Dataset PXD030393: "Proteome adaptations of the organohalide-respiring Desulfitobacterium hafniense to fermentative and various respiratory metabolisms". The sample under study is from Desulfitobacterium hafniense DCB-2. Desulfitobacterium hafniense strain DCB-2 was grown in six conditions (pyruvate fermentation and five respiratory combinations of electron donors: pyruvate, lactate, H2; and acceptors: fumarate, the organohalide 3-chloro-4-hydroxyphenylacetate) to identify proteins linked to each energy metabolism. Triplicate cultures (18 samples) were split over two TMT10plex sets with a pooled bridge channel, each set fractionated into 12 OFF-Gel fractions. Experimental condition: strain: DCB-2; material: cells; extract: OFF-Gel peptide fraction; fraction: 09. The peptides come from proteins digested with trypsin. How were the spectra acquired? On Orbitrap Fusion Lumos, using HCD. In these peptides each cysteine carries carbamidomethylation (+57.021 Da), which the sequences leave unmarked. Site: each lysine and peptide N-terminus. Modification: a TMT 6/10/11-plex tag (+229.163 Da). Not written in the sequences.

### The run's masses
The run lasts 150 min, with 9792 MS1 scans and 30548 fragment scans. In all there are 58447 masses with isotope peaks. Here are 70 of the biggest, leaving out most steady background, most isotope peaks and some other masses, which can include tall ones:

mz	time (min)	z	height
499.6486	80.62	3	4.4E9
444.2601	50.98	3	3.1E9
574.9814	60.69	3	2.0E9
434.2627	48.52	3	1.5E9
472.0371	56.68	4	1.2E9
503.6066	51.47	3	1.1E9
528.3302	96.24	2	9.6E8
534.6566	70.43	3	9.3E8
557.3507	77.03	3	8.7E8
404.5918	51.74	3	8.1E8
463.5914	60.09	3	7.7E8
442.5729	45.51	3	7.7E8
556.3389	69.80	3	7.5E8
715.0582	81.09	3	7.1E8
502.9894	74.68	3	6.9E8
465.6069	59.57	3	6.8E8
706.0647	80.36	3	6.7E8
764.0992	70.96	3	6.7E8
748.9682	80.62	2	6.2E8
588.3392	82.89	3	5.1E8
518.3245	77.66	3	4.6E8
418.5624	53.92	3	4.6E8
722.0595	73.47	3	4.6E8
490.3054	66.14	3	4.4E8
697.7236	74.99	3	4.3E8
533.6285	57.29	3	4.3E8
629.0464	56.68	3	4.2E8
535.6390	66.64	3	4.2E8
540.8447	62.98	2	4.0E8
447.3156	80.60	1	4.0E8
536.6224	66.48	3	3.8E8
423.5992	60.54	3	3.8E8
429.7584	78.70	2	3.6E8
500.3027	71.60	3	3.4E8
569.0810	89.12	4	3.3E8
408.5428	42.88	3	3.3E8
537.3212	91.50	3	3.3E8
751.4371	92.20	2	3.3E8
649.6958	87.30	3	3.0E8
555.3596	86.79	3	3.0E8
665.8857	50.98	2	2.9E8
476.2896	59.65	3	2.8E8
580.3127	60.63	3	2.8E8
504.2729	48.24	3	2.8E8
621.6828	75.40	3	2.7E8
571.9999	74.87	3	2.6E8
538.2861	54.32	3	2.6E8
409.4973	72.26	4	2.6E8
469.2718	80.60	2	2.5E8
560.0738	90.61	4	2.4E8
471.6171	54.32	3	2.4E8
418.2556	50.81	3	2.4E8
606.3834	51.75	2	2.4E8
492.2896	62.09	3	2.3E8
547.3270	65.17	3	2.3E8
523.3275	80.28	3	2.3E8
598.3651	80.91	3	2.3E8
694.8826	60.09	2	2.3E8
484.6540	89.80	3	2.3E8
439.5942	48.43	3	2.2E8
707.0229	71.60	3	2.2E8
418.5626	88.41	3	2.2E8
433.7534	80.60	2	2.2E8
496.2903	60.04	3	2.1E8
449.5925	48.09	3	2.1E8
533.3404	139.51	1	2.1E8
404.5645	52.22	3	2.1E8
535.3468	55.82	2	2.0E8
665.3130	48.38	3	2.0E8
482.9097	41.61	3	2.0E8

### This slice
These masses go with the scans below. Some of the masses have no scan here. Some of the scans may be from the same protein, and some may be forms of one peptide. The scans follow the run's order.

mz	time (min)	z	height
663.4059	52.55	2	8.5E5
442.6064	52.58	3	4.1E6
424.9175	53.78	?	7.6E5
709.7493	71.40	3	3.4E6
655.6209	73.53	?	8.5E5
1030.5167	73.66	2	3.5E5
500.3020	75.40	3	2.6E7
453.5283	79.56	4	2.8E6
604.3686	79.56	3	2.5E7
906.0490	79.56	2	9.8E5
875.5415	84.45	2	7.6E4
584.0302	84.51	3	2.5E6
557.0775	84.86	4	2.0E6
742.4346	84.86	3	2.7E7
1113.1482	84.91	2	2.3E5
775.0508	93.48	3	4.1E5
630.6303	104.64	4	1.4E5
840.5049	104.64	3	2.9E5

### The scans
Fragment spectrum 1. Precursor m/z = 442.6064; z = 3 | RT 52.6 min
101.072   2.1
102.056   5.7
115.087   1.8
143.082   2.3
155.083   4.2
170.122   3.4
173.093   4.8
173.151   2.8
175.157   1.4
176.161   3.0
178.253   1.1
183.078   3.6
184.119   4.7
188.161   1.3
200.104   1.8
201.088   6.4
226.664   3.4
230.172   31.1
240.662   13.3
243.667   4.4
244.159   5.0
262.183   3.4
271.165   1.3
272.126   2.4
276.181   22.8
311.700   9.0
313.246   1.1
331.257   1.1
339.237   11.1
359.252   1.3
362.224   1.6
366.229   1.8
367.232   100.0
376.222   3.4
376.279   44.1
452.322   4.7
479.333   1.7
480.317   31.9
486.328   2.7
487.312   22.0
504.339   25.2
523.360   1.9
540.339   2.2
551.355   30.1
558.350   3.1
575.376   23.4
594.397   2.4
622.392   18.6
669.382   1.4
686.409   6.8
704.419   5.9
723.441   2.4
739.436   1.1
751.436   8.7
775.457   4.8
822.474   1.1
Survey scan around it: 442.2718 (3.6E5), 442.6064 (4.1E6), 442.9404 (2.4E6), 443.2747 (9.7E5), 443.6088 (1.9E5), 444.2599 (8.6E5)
Fragment matches: 376.279 y1+, 504.339 y2+, 575.376 y3+, 704.419 y4+, 775.457 y5+, 367.232 b1+, 184.119 b1++, 480.317 b2+, 240.662 b2++, 551.355 b3+, 276.181 b3++, 622.392 b4+, 311.700 b4++, 751.436 b5+, 376.222 b5++, 822.474 b6+, 359.252 y1-NH3+, 486.328 y2-H2O+, 487.312 y2-NH3+, 244.159 y2-NH3++, 558.350 y3-NH3+, 686.409 y4-H2O+, 339.237 a1+, 452.322 a2+, 523.360 a3+, 594.397 a4+, 723.441 a5+, 115.087 AA-CO internal, 143.082 AA internal, 173.093 AE-CO internal, 183.078 AE-H2O internal, 200.104 AQ internal, 201.088 AE internal, 272.126 AAE internal, 101.072 immonium Q, 102.056 immonium E, 230.172 intact tag
Call: HIAAEAQK
Match probability: 0.99
Source protein: Protein RecA (recA, B8G068)

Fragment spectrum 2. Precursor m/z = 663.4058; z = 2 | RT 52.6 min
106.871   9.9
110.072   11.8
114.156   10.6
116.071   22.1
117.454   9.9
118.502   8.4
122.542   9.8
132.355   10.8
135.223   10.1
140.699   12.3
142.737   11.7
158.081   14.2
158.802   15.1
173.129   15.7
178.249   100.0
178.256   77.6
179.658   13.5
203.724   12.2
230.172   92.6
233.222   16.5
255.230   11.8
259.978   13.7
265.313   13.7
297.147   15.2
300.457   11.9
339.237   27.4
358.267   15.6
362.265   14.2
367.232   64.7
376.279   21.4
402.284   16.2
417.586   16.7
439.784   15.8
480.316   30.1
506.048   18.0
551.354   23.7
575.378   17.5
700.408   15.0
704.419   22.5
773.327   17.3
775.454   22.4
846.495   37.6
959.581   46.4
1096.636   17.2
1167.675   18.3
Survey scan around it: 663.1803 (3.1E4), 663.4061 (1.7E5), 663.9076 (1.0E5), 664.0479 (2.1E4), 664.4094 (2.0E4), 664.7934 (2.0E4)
Same neutral mass as scan 1, in a different charge state and at about the same time. Recurring here: scan 1's b1+, b2+, b3+, y1+, y3+, y4+ and y5+.
Fragment matches: 376.279 y1+, 575.378 y3+, 704.419 y4+, 775.454 y5+, 846.495 y6+, 959.581 y7+, 367.232 b1+, 480.316 b2+, 551.354 b3+, 358.267 y1-H2O+, 339.237 a1+, 110.072 immonium H, 230.172 intact tag
Call: HIAAEAQK
Match probability: 0.99
Source protein: Protein RecA (recA, B8G068)

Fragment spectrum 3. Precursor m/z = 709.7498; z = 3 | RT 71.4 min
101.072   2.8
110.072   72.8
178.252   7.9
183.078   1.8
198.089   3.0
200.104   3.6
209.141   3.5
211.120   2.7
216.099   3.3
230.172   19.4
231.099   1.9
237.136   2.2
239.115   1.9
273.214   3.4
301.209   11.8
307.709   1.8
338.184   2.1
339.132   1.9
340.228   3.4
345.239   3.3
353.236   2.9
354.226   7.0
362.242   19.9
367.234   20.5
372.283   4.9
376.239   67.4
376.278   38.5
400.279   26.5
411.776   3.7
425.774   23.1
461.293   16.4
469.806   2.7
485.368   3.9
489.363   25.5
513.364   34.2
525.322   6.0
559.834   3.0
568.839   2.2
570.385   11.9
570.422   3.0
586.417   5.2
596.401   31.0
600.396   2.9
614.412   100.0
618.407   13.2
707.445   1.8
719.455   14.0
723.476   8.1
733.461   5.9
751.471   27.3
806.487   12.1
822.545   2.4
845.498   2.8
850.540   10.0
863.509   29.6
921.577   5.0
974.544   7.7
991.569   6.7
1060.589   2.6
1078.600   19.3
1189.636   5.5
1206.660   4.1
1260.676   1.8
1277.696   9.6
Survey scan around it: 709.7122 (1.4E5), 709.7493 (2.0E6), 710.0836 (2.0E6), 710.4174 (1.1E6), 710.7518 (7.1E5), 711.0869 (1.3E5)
Fragment matches: 376.278 y1+, 489.363 y2+, 618.407 y3+, 719.455 y4+, 806.487 y5+, 863.509 y6+, 991.569 y7+, 1078.600 y8+, 1206.660 y9+, 1277.696 y10+, 301.209 b1+, 400.279 b2+, 513.364 b3+, 614.412 b4+, 751.471 b5+, 376.239 b5++, 850.540 b6+, 425.774 b6++, 921.577 b7+, 461.293 b7++, 525.322 b8++, 568.839 b9++, 600.396 y3-H2O+, 845.498 y6-H2O+, 974.544 y7-NH3+, 1060.589 y8-H2O+, 1189.636 y9-NH3+, 1260.676 y10-NH3+, 596.401 b4-H2O+, 733.461 b5-H2O+, 367.234 b5-H2O++, 559.834 b9-H2O++, 273.214 a1+, 372.283 a2+, 485.368 a3+, 586.417 a4+, 723.476 a5+, 822.545 a6+, 198.089 QS-H2O internal, 200.104 AQ internal, 209.141 HV-CO internal, 211.120 TH-CO internal, 216.099 QS internal, 231.099 TE internal, 237.136 HV internal, 239.115 TH internal, 338.184 THV internal, 101.072 immonium Q, 110.072 immonium H, 230.172 intact tag
Call: AVITHVAQSQGSTEIK
Match probability: 0.99
Source protein: NADH-quinone oxidoreductase subunit N (nuoN, B8FRJ7)

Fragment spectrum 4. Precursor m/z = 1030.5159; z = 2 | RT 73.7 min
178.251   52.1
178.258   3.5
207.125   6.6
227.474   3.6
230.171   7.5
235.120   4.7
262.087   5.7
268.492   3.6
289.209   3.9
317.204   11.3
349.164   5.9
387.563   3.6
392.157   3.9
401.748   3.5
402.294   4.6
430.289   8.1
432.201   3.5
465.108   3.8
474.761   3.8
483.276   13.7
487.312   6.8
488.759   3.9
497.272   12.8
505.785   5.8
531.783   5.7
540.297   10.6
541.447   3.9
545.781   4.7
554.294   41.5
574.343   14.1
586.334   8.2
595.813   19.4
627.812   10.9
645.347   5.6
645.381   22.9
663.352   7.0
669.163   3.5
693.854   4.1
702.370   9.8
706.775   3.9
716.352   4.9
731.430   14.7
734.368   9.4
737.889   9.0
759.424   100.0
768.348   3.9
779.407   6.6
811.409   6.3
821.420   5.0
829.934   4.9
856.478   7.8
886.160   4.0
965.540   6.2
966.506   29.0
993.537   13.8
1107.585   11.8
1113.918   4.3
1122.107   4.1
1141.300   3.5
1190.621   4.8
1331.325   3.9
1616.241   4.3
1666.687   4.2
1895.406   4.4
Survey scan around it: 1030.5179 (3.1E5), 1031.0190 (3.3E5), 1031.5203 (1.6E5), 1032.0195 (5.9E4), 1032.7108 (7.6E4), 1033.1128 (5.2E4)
Fragment matches: no assignments
Call: no reliable match

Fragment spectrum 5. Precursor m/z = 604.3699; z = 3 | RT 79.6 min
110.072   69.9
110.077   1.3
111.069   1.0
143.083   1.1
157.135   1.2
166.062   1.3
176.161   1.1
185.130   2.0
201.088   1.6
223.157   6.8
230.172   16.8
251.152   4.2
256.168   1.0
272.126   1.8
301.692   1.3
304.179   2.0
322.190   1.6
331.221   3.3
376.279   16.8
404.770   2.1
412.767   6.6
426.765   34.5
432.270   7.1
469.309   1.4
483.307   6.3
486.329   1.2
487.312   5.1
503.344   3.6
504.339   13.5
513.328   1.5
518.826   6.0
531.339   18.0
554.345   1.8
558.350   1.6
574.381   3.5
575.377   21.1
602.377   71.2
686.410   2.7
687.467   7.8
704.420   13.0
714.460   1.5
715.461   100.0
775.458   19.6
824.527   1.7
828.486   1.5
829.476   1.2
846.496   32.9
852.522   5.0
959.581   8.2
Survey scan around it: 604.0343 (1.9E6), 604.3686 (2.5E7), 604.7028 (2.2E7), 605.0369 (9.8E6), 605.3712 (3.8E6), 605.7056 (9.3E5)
Compared with scan 1, the neutral mass is about 485.29 Da heavier. Shared peaks include that scan's y1+, y2+, y3+, y4+ and y5+. Moved by the same mass, divided by the ion's charge: scan 1's b1+ to 852.522 (b6+ here), b1++ to 426.765 (b6++ here), b2++ to 483.307 (b7++ here), b3++ to 518.826 (b8++ here), b4++ to 554.345 (b9++ here).
Fragment matches: 376.279 y1+, 504.339 y2+, 575.377 y3+, 704.420 y4+, 775.458 y5+, 846.496 y6+, 959.581 y7+, 331.221 b1+, 432.270 b2+, 531.339 b3+, 602.377 b4+, 715.461 b5+, 852.522 b6+, 426.765 b6++, 483.307 b7++, 518.826 b8++, 554.345 b9++, 486.329 y2-H2O+, 487.312 y2-NH3+, 558.350 y3-NH3+, 686.410 y4-H2O+, 828.486 y6-H2O+, 829.476 y6-NH3+, 513.328 b3-H2O+, 503.344 a3+, 574.381 a4+, 687.467 a5+, 824.527 a6+, 143.083 AA internal, 157.135 AL-CO internal, 185.130 AL internal, 201.088 AE internal, 223.157 LH-CO internal, 251.152 LH internal, 256.168 IAA internal, 272.126 AAE internal, 322.190 ALH internal, 110.072 immonium H, 230.172 intact tag
Call: TTVALHIAAEAQK
Match probability: 0.99
Source protein: Protein RecA (recA, B8G068)

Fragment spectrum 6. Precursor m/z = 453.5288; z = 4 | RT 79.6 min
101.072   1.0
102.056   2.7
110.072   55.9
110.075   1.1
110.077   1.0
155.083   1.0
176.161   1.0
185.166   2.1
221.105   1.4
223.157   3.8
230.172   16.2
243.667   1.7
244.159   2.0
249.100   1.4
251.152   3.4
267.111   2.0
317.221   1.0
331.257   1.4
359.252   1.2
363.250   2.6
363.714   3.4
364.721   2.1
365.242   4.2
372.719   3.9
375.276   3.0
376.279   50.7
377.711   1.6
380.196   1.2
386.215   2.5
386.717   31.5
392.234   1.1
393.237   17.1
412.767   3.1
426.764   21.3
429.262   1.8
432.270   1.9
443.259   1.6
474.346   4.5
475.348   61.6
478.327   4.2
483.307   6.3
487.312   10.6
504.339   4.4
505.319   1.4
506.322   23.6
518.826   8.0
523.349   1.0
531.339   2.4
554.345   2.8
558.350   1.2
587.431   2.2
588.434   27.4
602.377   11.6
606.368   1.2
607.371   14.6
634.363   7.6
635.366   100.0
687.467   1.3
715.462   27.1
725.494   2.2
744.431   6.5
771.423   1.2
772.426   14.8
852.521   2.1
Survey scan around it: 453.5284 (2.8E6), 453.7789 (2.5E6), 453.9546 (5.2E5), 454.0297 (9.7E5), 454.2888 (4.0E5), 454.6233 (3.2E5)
Same neutral mass as scan 5, at another charge and at about the same time. Recurring here: that scan's b5+, b6+, b6++, b7++, b8++, b9++, y1+ and y2+.
Fragment matches: 376.279 y1+, 504.339 y2+, 432.270 b2+, 531.339 b3+, 602.377 b4+, 715.462 b5+, 852.521 b6+, 426.764 b6++, 483.307 b7++, 518.826 b8++, 554.345 b9++, 359.252 y1-NH3+, 487.312 y2-NH3+, 244.159 y2-NH3++, 558.350 y3-NH3+, 687.467 a5+, 101.072 immonium Q, 102.056 immonium E, 110.072 immonium H, 230.172 intact tag
Call: TTVALHIAAEAQK
Match probability: 0.99
Source protein: Protein RecA (recA, B8G068)
Likely interfering peptide: YLEHLVK [z=3] - 475.348 y2+, 506.322 b2+, 588.434 y3+, 635.366 b3+, 725.494 y4+, 772.426 b4+

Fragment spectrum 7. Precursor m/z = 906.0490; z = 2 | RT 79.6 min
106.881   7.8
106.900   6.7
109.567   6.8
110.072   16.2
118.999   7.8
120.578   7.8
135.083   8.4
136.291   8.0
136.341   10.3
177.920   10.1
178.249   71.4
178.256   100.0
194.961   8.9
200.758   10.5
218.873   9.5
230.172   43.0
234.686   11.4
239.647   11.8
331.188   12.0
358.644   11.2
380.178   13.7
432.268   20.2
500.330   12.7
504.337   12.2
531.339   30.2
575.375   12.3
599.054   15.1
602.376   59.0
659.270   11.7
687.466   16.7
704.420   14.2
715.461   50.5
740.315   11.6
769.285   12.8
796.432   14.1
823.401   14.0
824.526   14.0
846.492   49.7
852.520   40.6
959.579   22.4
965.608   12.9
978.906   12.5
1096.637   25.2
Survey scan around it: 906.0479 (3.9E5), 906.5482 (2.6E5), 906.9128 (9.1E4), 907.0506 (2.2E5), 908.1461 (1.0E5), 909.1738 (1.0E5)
Same neutral mass as scan 6, in a different charge state and at about the same time. Recurring here: that scan's b2+, b3+, b4+, b5+, b6+ and y2+.
Fragment matches: 504.337 y2+, 575.375 y3+, 704.420 y4+, 846.492 y6+, 959.579 y7+, 1096.637 y8+, 432.268 b2+, 531.339 b3+, 602.376 b4+, 715.461 b5+, 852.520 b6+, 965.608 b7+, 687.466 a5+, 824.526 a6+, 110.072 immonium H, 230.172 intact tag
Call: TTVALHIAAEAQK
Match probability: 0.99
Source protein: Protein RecA (recA, B8G068)

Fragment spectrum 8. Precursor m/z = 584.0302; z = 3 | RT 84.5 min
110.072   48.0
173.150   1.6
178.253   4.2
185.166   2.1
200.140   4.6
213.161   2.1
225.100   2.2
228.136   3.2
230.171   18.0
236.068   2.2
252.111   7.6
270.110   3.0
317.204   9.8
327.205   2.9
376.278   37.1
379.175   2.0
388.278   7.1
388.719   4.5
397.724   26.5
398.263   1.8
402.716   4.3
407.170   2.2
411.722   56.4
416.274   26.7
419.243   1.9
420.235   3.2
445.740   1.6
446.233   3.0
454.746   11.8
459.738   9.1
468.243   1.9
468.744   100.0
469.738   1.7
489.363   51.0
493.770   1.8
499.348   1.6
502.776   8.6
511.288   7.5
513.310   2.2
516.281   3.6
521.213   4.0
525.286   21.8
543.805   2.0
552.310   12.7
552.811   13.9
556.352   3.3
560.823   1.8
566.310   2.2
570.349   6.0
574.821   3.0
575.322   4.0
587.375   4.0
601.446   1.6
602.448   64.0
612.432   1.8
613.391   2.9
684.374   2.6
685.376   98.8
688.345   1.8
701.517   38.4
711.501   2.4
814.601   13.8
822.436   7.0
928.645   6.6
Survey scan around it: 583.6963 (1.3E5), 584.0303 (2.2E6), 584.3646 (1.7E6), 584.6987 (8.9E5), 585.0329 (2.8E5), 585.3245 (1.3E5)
Fragment matches: 376.278 y1+, 489.363 y2+, 602.448 y3+, 701.517 y4+, 814.601 y5+, 928.645 y6+, 317.204 b1+, 416.274 b2+, 570.349 b4+, 685.376 b5+, 822.436 b6+, 411.722 b6++, 468.744 b7++, 525.286 b8++, 574.821 b9++, 398.263 b2-H2O+, 402.716 b6-H2O++, 459.738 b7-H2O++, 516.281 b8-H2O++, 566.310 b9-NH3++, 388.278 a2+, 185.166 LV-CO internal, 200.140 NL-CO internal, 213.161 LV internal, 228.136 NL internal, 252.111 HN internal, 270.110 PGD internal, 327.205 NLV internal, 407.170 PGDH internal, 521.213 PGDHN internal, 110.072 immonium H, 230.171 intact tag, 575.322 b9++ M+1
Call: SVPGDHNLVILK
Match probability: 0.99
Source protein: Extracellular solute-binding protein family 1 (Dhaf_2627, B8FVE4)

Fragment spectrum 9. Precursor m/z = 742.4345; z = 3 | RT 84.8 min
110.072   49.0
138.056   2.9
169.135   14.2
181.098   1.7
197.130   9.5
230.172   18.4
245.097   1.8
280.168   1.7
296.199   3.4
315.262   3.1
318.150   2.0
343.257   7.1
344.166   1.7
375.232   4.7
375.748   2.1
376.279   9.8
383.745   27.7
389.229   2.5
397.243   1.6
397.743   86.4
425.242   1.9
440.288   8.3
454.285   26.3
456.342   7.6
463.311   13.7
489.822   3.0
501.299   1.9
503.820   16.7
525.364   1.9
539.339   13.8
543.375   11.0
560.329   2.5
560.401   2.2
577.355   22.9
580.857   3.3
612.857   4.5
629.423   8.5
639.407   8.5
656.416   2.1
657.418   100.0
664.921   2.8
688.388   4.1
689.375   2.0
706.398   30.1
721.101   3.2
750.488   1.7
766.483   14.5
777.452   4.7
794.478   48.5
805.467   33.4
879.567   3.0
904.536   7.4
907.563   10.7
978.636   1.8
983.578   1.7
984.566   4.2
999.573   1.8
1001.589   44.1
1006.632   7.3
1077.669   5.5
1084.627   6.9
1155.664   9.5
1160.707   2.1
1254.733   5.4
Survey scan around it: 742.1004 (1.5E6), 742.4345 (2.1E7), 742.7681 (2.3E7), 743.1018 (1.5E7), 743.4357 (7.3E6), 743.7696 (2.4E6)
Fragment matches: 376.279 y1+, 463.311 y2+, 577.355 y3+, 706.398 y4+, 805.467 y5+, 904.536 y6+, 1001.589 y7+, 501.299 y7++, 343.257 b1+, 456.342 b2+, 543.375 b3+, 657.418 b4+, 794.478 b5+, 397.743 b5++, 907.563 b6+, 454.285 b6++, 1006.632 b7+, 503.820 b7++, 1077.669 b8+, 539.339 b8++, 612.857 b9++, 560.329 y3-NH3+, 688.388 y4-H2O+, 689.375 y4-NH3+, 983.578 y7-H2O+, 984.566 y7-NH3+, 1084.627 y8-CH4SO+, 1155.664 y9-CH4SO+, 1254.733 y10-CH4SO+, 525.364 b3-H2O+, 639.407 b4-H2O+, 777.452 b5-NH3+, 389.229 b5-NH3++, 1160.707 b9-CH4SO+, 315.262 a1+, 629.423 a4+, 766.483 a5+, 879.567 a6+, 978.636 a7+, 721.101 precursor-CH4SO+++, 169.135 PV-CO internal, 197.130 PV internal, 245.097 M[Oxidation]P internal, 296.199 PVV internal, 318.150 VAM[Oxidation] internal, 344.166 M[Oxidation]PV internal, 425.242 PVVE internal, 110.072 immonium H, 230.172 intact tag
Call: LLSNHIVAM[Oxidation]PVVENSK
Match probability: 0.99
Source protein: Putative signal transduction protein with CBS domains (Dhaf_2578, B8FV96)

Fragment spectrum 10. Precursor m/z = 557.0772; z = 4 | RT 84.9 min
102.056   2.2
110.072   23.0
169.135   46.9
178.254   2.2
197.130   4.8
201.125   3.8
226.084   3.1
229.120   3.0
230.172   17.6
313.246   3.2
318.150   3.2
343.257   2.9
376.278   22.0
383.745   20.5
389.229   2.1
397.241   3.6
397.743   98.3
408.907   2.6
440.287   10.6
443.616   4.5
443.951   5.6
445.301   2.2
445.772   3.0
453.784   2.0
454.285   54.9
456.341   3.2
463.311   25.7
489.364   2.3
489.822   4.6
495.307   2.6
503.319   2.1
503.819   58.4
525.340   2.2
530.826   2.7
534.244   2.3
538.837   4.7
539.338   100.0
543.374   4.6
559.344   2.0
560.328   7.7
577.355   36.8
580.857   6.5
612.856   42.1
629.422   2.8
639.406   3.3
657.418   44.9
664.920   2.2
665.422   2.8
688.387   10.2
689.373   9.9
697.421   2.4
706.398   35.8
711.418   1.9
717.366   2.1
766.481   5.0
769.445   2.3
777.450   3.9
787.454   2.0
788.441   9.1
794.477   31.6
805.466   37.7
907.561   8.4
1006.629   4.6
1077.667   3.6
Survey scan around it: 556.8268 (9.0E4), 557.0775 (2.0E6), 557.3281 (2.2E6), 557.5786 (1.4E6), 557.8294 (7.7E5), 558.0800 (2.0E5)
The same neutral mass as scan 9, in a different charge state and at about the same time. Recurring here: that scan's b8+, b8++, b9++, y1+, y2+, y3+, y4+ and y5+.
Fragment matches: 376.278 y1+, 463.311 y2+, 577.355 y3+, 706.398 y4+, 805.466 y5+, 343.257 b1+, 456.341 b2+, 543.374 b3+, 657.418 b4+, 794.477 b5+, 397.743 b5++, 907.561 b6+, 454.285 b6++, 1006.629 b7+, 503.819 b7++, 1077.667 b8+, 539.338 b8++, 612.856 b9++, 445.301 y2-H2O+, 559.344 y3-H2O+, 560.328 y3-NH3+, 688.387 y4-H2O+, 689.373 y4-NH3+, 787.454 y5-H2O+, 788.441 y5-NH3+, 639.406 b4-H2O+, 777.450 b5-NH3+, 389.229 b5-NH3++, 445.772 b6-NH3++, 495.307 b7-NH3++, 530.826 b8-NH3++, 629.422 a4+, 766.481 a5+, 169.135 PV-CO internal, 197.130 PV internal, 201.125 LS internal, 229.120 VE internal, 318.150 VAM[Oxidation] internal, 102.056 immonium E, 110.072 immonium H, 230.172 intact tag
Call: LLSNHIVAM[Oxidation]PVVENSK
Match probability: 0.99
Source protein: Putative signal transduction protein with CBS domains (Dhaf_2578, B8FV96)

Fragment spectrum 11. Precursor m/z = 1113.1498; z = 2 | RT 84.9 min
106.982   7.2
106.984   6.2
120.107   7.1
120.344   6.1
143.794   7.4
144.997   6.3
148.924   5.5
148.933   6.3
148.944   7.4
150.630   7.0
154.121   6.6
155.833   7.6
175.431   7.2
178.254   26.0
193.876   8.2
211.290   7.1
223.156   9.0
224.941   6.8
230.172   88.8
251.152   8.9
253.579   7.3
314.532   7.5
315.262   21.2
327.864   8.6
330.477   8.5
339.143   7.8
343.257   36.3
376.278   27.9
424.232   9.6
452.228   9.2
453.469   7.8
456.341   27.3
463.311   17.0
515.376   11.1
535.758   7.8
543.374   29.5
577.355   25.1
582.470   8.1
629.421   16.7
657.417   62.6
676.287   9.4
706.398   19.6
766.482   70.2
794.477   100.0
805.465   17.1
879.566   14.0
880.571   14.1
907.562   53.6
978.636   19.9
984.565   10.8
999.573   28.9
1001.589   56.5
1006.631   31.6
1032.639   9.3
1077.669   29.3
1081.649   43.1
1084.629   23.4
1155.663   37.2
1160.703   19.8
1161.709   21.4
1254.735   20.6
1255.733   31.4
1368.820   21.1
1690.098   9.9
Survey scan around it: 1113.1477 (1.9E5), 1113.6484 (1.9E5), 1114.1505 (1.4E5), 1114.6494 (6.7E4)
Same neutral mass as scan 9, in a different charge state and at about the same time. Recurring here: scan 9's b7+, b8+, y1+, y2+, y3+, y4+, y5+ and y7+.
Fragment matches: 376.278 y1+, 463.311 y2+, 577.355 y3+, 706.398 y4+, 805.465 y5+, 1001.589 y7+, 343.257 b1+, 456.341 b2+, 543.374 b3+, 657.417 b4+, 794.477 b5+, 907.562 b6+, 1006.631 b7+, 1077.669 b8+, 984.565 y7-NH3+, 1084.629 y8-CH4SO+, 1155.663 y9-CH4SO+, 1254.735 y10-CH4SO+, 1160.703 b9-CH4SO+, 315.262 a1+, 515.376 a3+, 629.421 a4+, 766.482 a5+, 879.566 a6+, 978.636 a7+, 223.156 HI-CO internal, 251.152 HI internal, 339.143 SNH internal, 452.228 LSNH internal, 230.172 intact tag, 880.571 a6+ M+1, 1161.709 b9-CH4SO+ M+1, 1255.733 y10-CH4SO+ M+1
Call: LLSNHIVAM[Oxidation]PVVENSK
Match probability: 0.99
Source protein: Putative signal transduction protein with CBS domains (Dhaf_2578, B8FV96)

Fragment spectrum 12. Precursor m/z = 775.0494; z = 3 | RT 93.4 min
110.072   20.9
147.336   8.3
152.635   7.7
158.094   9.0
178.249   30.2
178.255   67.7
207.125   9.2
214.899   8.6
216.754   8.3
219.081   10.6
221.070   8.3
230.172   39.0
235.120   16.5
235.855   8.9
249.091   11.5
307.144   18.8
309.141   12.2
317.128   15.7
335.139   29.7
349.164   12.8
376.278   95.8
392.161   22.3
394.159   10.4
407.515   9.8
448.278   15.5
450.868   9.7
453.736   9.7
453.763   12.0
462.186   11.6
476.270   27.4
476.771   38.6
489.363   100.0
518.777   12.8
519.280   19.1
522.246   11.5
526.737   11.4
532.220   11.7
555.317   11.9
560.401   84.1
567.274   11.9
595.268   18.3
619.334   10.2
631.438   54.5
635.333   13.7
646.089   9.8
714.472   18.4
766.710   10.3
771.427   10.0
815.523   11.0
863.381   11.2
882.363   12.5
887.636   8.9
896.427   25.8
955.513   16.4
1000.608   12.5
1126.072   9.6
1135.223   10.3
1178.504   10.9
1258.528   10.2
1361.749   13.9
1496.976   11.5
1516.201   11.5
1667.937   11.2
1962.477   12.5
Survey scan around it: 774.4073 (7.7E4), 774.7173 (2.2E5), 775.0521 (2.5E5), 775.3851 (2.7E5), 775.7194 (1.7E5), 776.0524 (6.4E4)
Fragment matches: no assignments
Call: no confident match

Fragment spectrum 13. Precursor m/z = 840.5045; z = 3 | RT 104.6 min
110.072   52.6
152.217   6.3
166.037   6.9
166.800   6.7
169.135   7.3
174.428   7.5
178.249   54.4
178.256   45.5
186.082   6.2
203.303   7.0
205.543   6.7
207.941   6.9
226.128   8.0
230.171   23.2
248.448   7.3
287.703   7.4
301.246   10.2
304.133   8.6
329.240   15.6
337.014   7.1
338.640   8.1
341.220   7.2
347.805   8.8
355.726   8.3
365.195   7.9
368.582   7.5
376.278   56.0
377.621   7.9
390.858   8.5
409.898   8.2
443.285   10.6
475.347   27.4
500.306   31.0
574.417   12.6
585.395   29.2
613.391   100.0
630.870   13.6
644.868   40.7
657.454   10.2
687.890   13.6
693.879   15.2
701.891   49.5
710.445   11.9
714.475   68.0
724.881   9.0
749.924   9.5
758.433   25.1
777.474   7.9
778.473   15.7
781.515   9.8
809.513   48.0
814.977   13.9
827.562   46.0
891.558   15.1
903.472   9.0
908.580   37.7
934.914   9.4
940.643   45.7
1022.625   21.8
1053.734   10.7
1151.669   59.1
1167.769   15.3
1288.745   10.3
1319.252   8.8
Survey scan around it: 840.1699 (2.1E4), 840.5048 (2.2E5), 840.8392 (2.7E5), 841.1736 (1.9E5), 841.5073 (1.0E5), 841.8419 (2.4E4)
Fragment matches: 376.278 y1+, 475.347 y2+, 574.417 y3+, 778.473 y5+, 891.558 y6+, 329.240 b1+, 443.285 b2+, 500.306 b3+, 613.391 b4+, 710.445 b5+, 809.513 b6+, 908.580 b7+, 1022.625 b8+, 1151.669 b9+, 644.868 b10++, 701.891 b11++, 758.433 b12++, 814.977 b13++, 657.454 y4-CH4SO+, 714.475 y5-CH4SO+, 827.562 y6-CH4SO+, 940.643 y7-CH4SO+, 1053.734 y8-CH4SO+, 1167.769 y9-CH4SO+, 749.924 b12-NH3++, 301.246 a1+, 585.395 a4+, 781.515 a6+, 304.133 GM[Oxidation]V internal, 341.220 NLL internal, 365.195 HNL internal, 110.072 immonium H, 230.171 intact tag
Call: VNGLPVVNEHNLLIGM[Oxidation]VVK
Match probability: 0.99
Source protein: Putative signal transduction protein with CBS domains (Dhaf_2578, B8FV96)

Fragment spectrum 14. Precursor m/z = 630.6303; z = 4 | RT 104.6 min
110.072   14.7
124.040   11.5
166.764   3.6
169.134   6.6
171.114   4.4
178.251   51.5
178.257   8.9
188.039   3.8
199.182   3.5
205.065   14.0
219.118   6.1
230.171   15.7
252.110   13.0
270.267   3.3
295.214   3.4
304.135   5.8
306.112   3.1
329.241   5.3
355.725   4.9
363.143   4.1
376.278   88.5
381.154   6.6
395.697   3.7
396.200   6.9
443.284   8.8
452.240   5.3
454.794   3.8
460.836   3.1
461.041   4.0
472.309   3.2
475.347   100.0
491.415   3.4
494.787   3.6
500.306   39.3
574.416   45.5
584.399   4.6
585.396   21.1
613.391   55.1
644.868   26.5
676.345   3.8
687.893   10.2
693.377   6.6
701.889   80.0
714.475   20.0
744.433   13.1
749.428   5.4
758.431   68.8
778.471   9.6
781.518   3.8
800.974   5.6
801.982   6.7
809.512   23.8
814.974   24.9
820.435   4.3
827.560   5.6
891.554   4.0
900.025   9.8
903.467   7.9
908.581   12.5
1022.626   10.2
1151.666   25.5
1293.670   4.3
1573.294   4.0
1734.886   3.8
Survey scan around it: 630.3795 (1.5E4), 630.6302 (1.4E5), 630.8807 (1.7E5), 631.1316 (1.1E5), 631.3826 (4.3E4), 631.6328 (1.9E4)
The same neutral mass as scan 13, at another charge and at about the same time. The peaks in common include that scan's b11++, b12++, b13++, y1+, y2+, y3+, y5+ and y6+.
Fragment matches: 376.278 y1+, 475.347 y2+, 574.416 y3+, 778.471 y5+, 891.554 y6+, 329.241 b1+, 443.284 b2+, 500.306 b3+, 613.391 b4+, 809.512 b6+, 908.581 b7+, 1022.626 b8+, 1151.666 b9+, 644.868 b10++, 701.889 b11++, 758.431 b12++, 814.974 b13++, 900.025 b15++, 714.475 y5-CH4SO+, 827.560 y6-CH4SO+, 693.377 b11-NH3++, 472.309 a3+, 585.396 a4+, 781.518 a6+, 171.114 GL internal, 205.065 GM[Oxidation] internal, 252.110 HN internal, 304.135 GM[Oxidation]V internal, 363.143 NEH-H2O internal, 381.154 NEH internal, 676.345 PVVNEH internal, 110.072 immonium H, 230.171 intact tag
Call: VNGLPVVNEHNLLIGM[Oxidation]VVK
Match probability: 0.99
Source protein: Putative signal transduction protein with CBS domains (Dhaf_2578, B8FV96)

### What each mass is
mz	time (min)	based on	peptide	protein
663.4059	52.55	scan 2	HIAAEAQK	recA
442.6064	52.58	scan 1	HIAAEAQK	recA
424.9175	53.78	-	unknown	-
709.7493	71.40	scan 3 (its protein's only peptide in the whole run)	AVITHVAQSQGSTEIK	nuoN (rests on one peptide)
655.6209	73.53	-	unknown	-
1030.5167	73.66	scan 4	unknown	-
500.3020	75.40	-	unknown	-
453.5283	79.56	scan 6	TTVALHIAAEAQK	recA
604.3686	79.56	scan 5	TTVALHIAAEAQK	recA
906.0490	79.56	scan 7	TTVALHIAAEAQK	recA
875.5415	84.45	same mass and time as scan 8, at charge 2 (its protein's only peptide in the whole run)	SVPGDHNLVILK	Extracellular solute-binding protein family 1 (B8FVE4) (rests on one peptide)
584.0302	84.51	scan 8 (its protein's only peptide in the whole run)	SVPGDHNLVILK	Extracellular solute-binding protein family 1 (B8FVE4) (rests on one peptide)
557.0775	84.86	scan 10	LLSNHIVAM[Oxidation]PVVENSK	Putative signal transduction protein with CBS domains (B8FV96)
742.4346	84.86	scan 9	LLSNHIVAM[Oxidation]PVVENSK	Putative signal transduction protein with CBS domains (B8FV96)
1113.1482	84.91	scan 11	LLSNHIVAM[Oxidation]PVVENSK	Putative signal transduction protein with CBS domains (B8FV96)
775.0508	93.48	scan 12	unknown	-
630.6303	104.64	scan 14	VNGLPVVNEHNLLIGM[Oxidation]VVK	Putative signal transduction protein with CBS domains (B8FV96)
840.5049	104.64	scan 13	VNGLPVVNEHNLLIGM[Oxidation]VVK	Putative signal transduction protein with CBS domains (B8FV96)

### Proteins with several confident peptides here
- Scans 1, 2, 5, 6 and 7: 2 peptides of Protein RecA (recA, B8G068). These scans cover residues 74-86 of its 346 residues.
- Scans 9, 10, 11, 13 and 14: 2 peptides of Putative signal transduction protein with CBS domains (Dhaf_2578, B8FV96). These scans cover residues 32-50 and 92-107 of its 124 residues.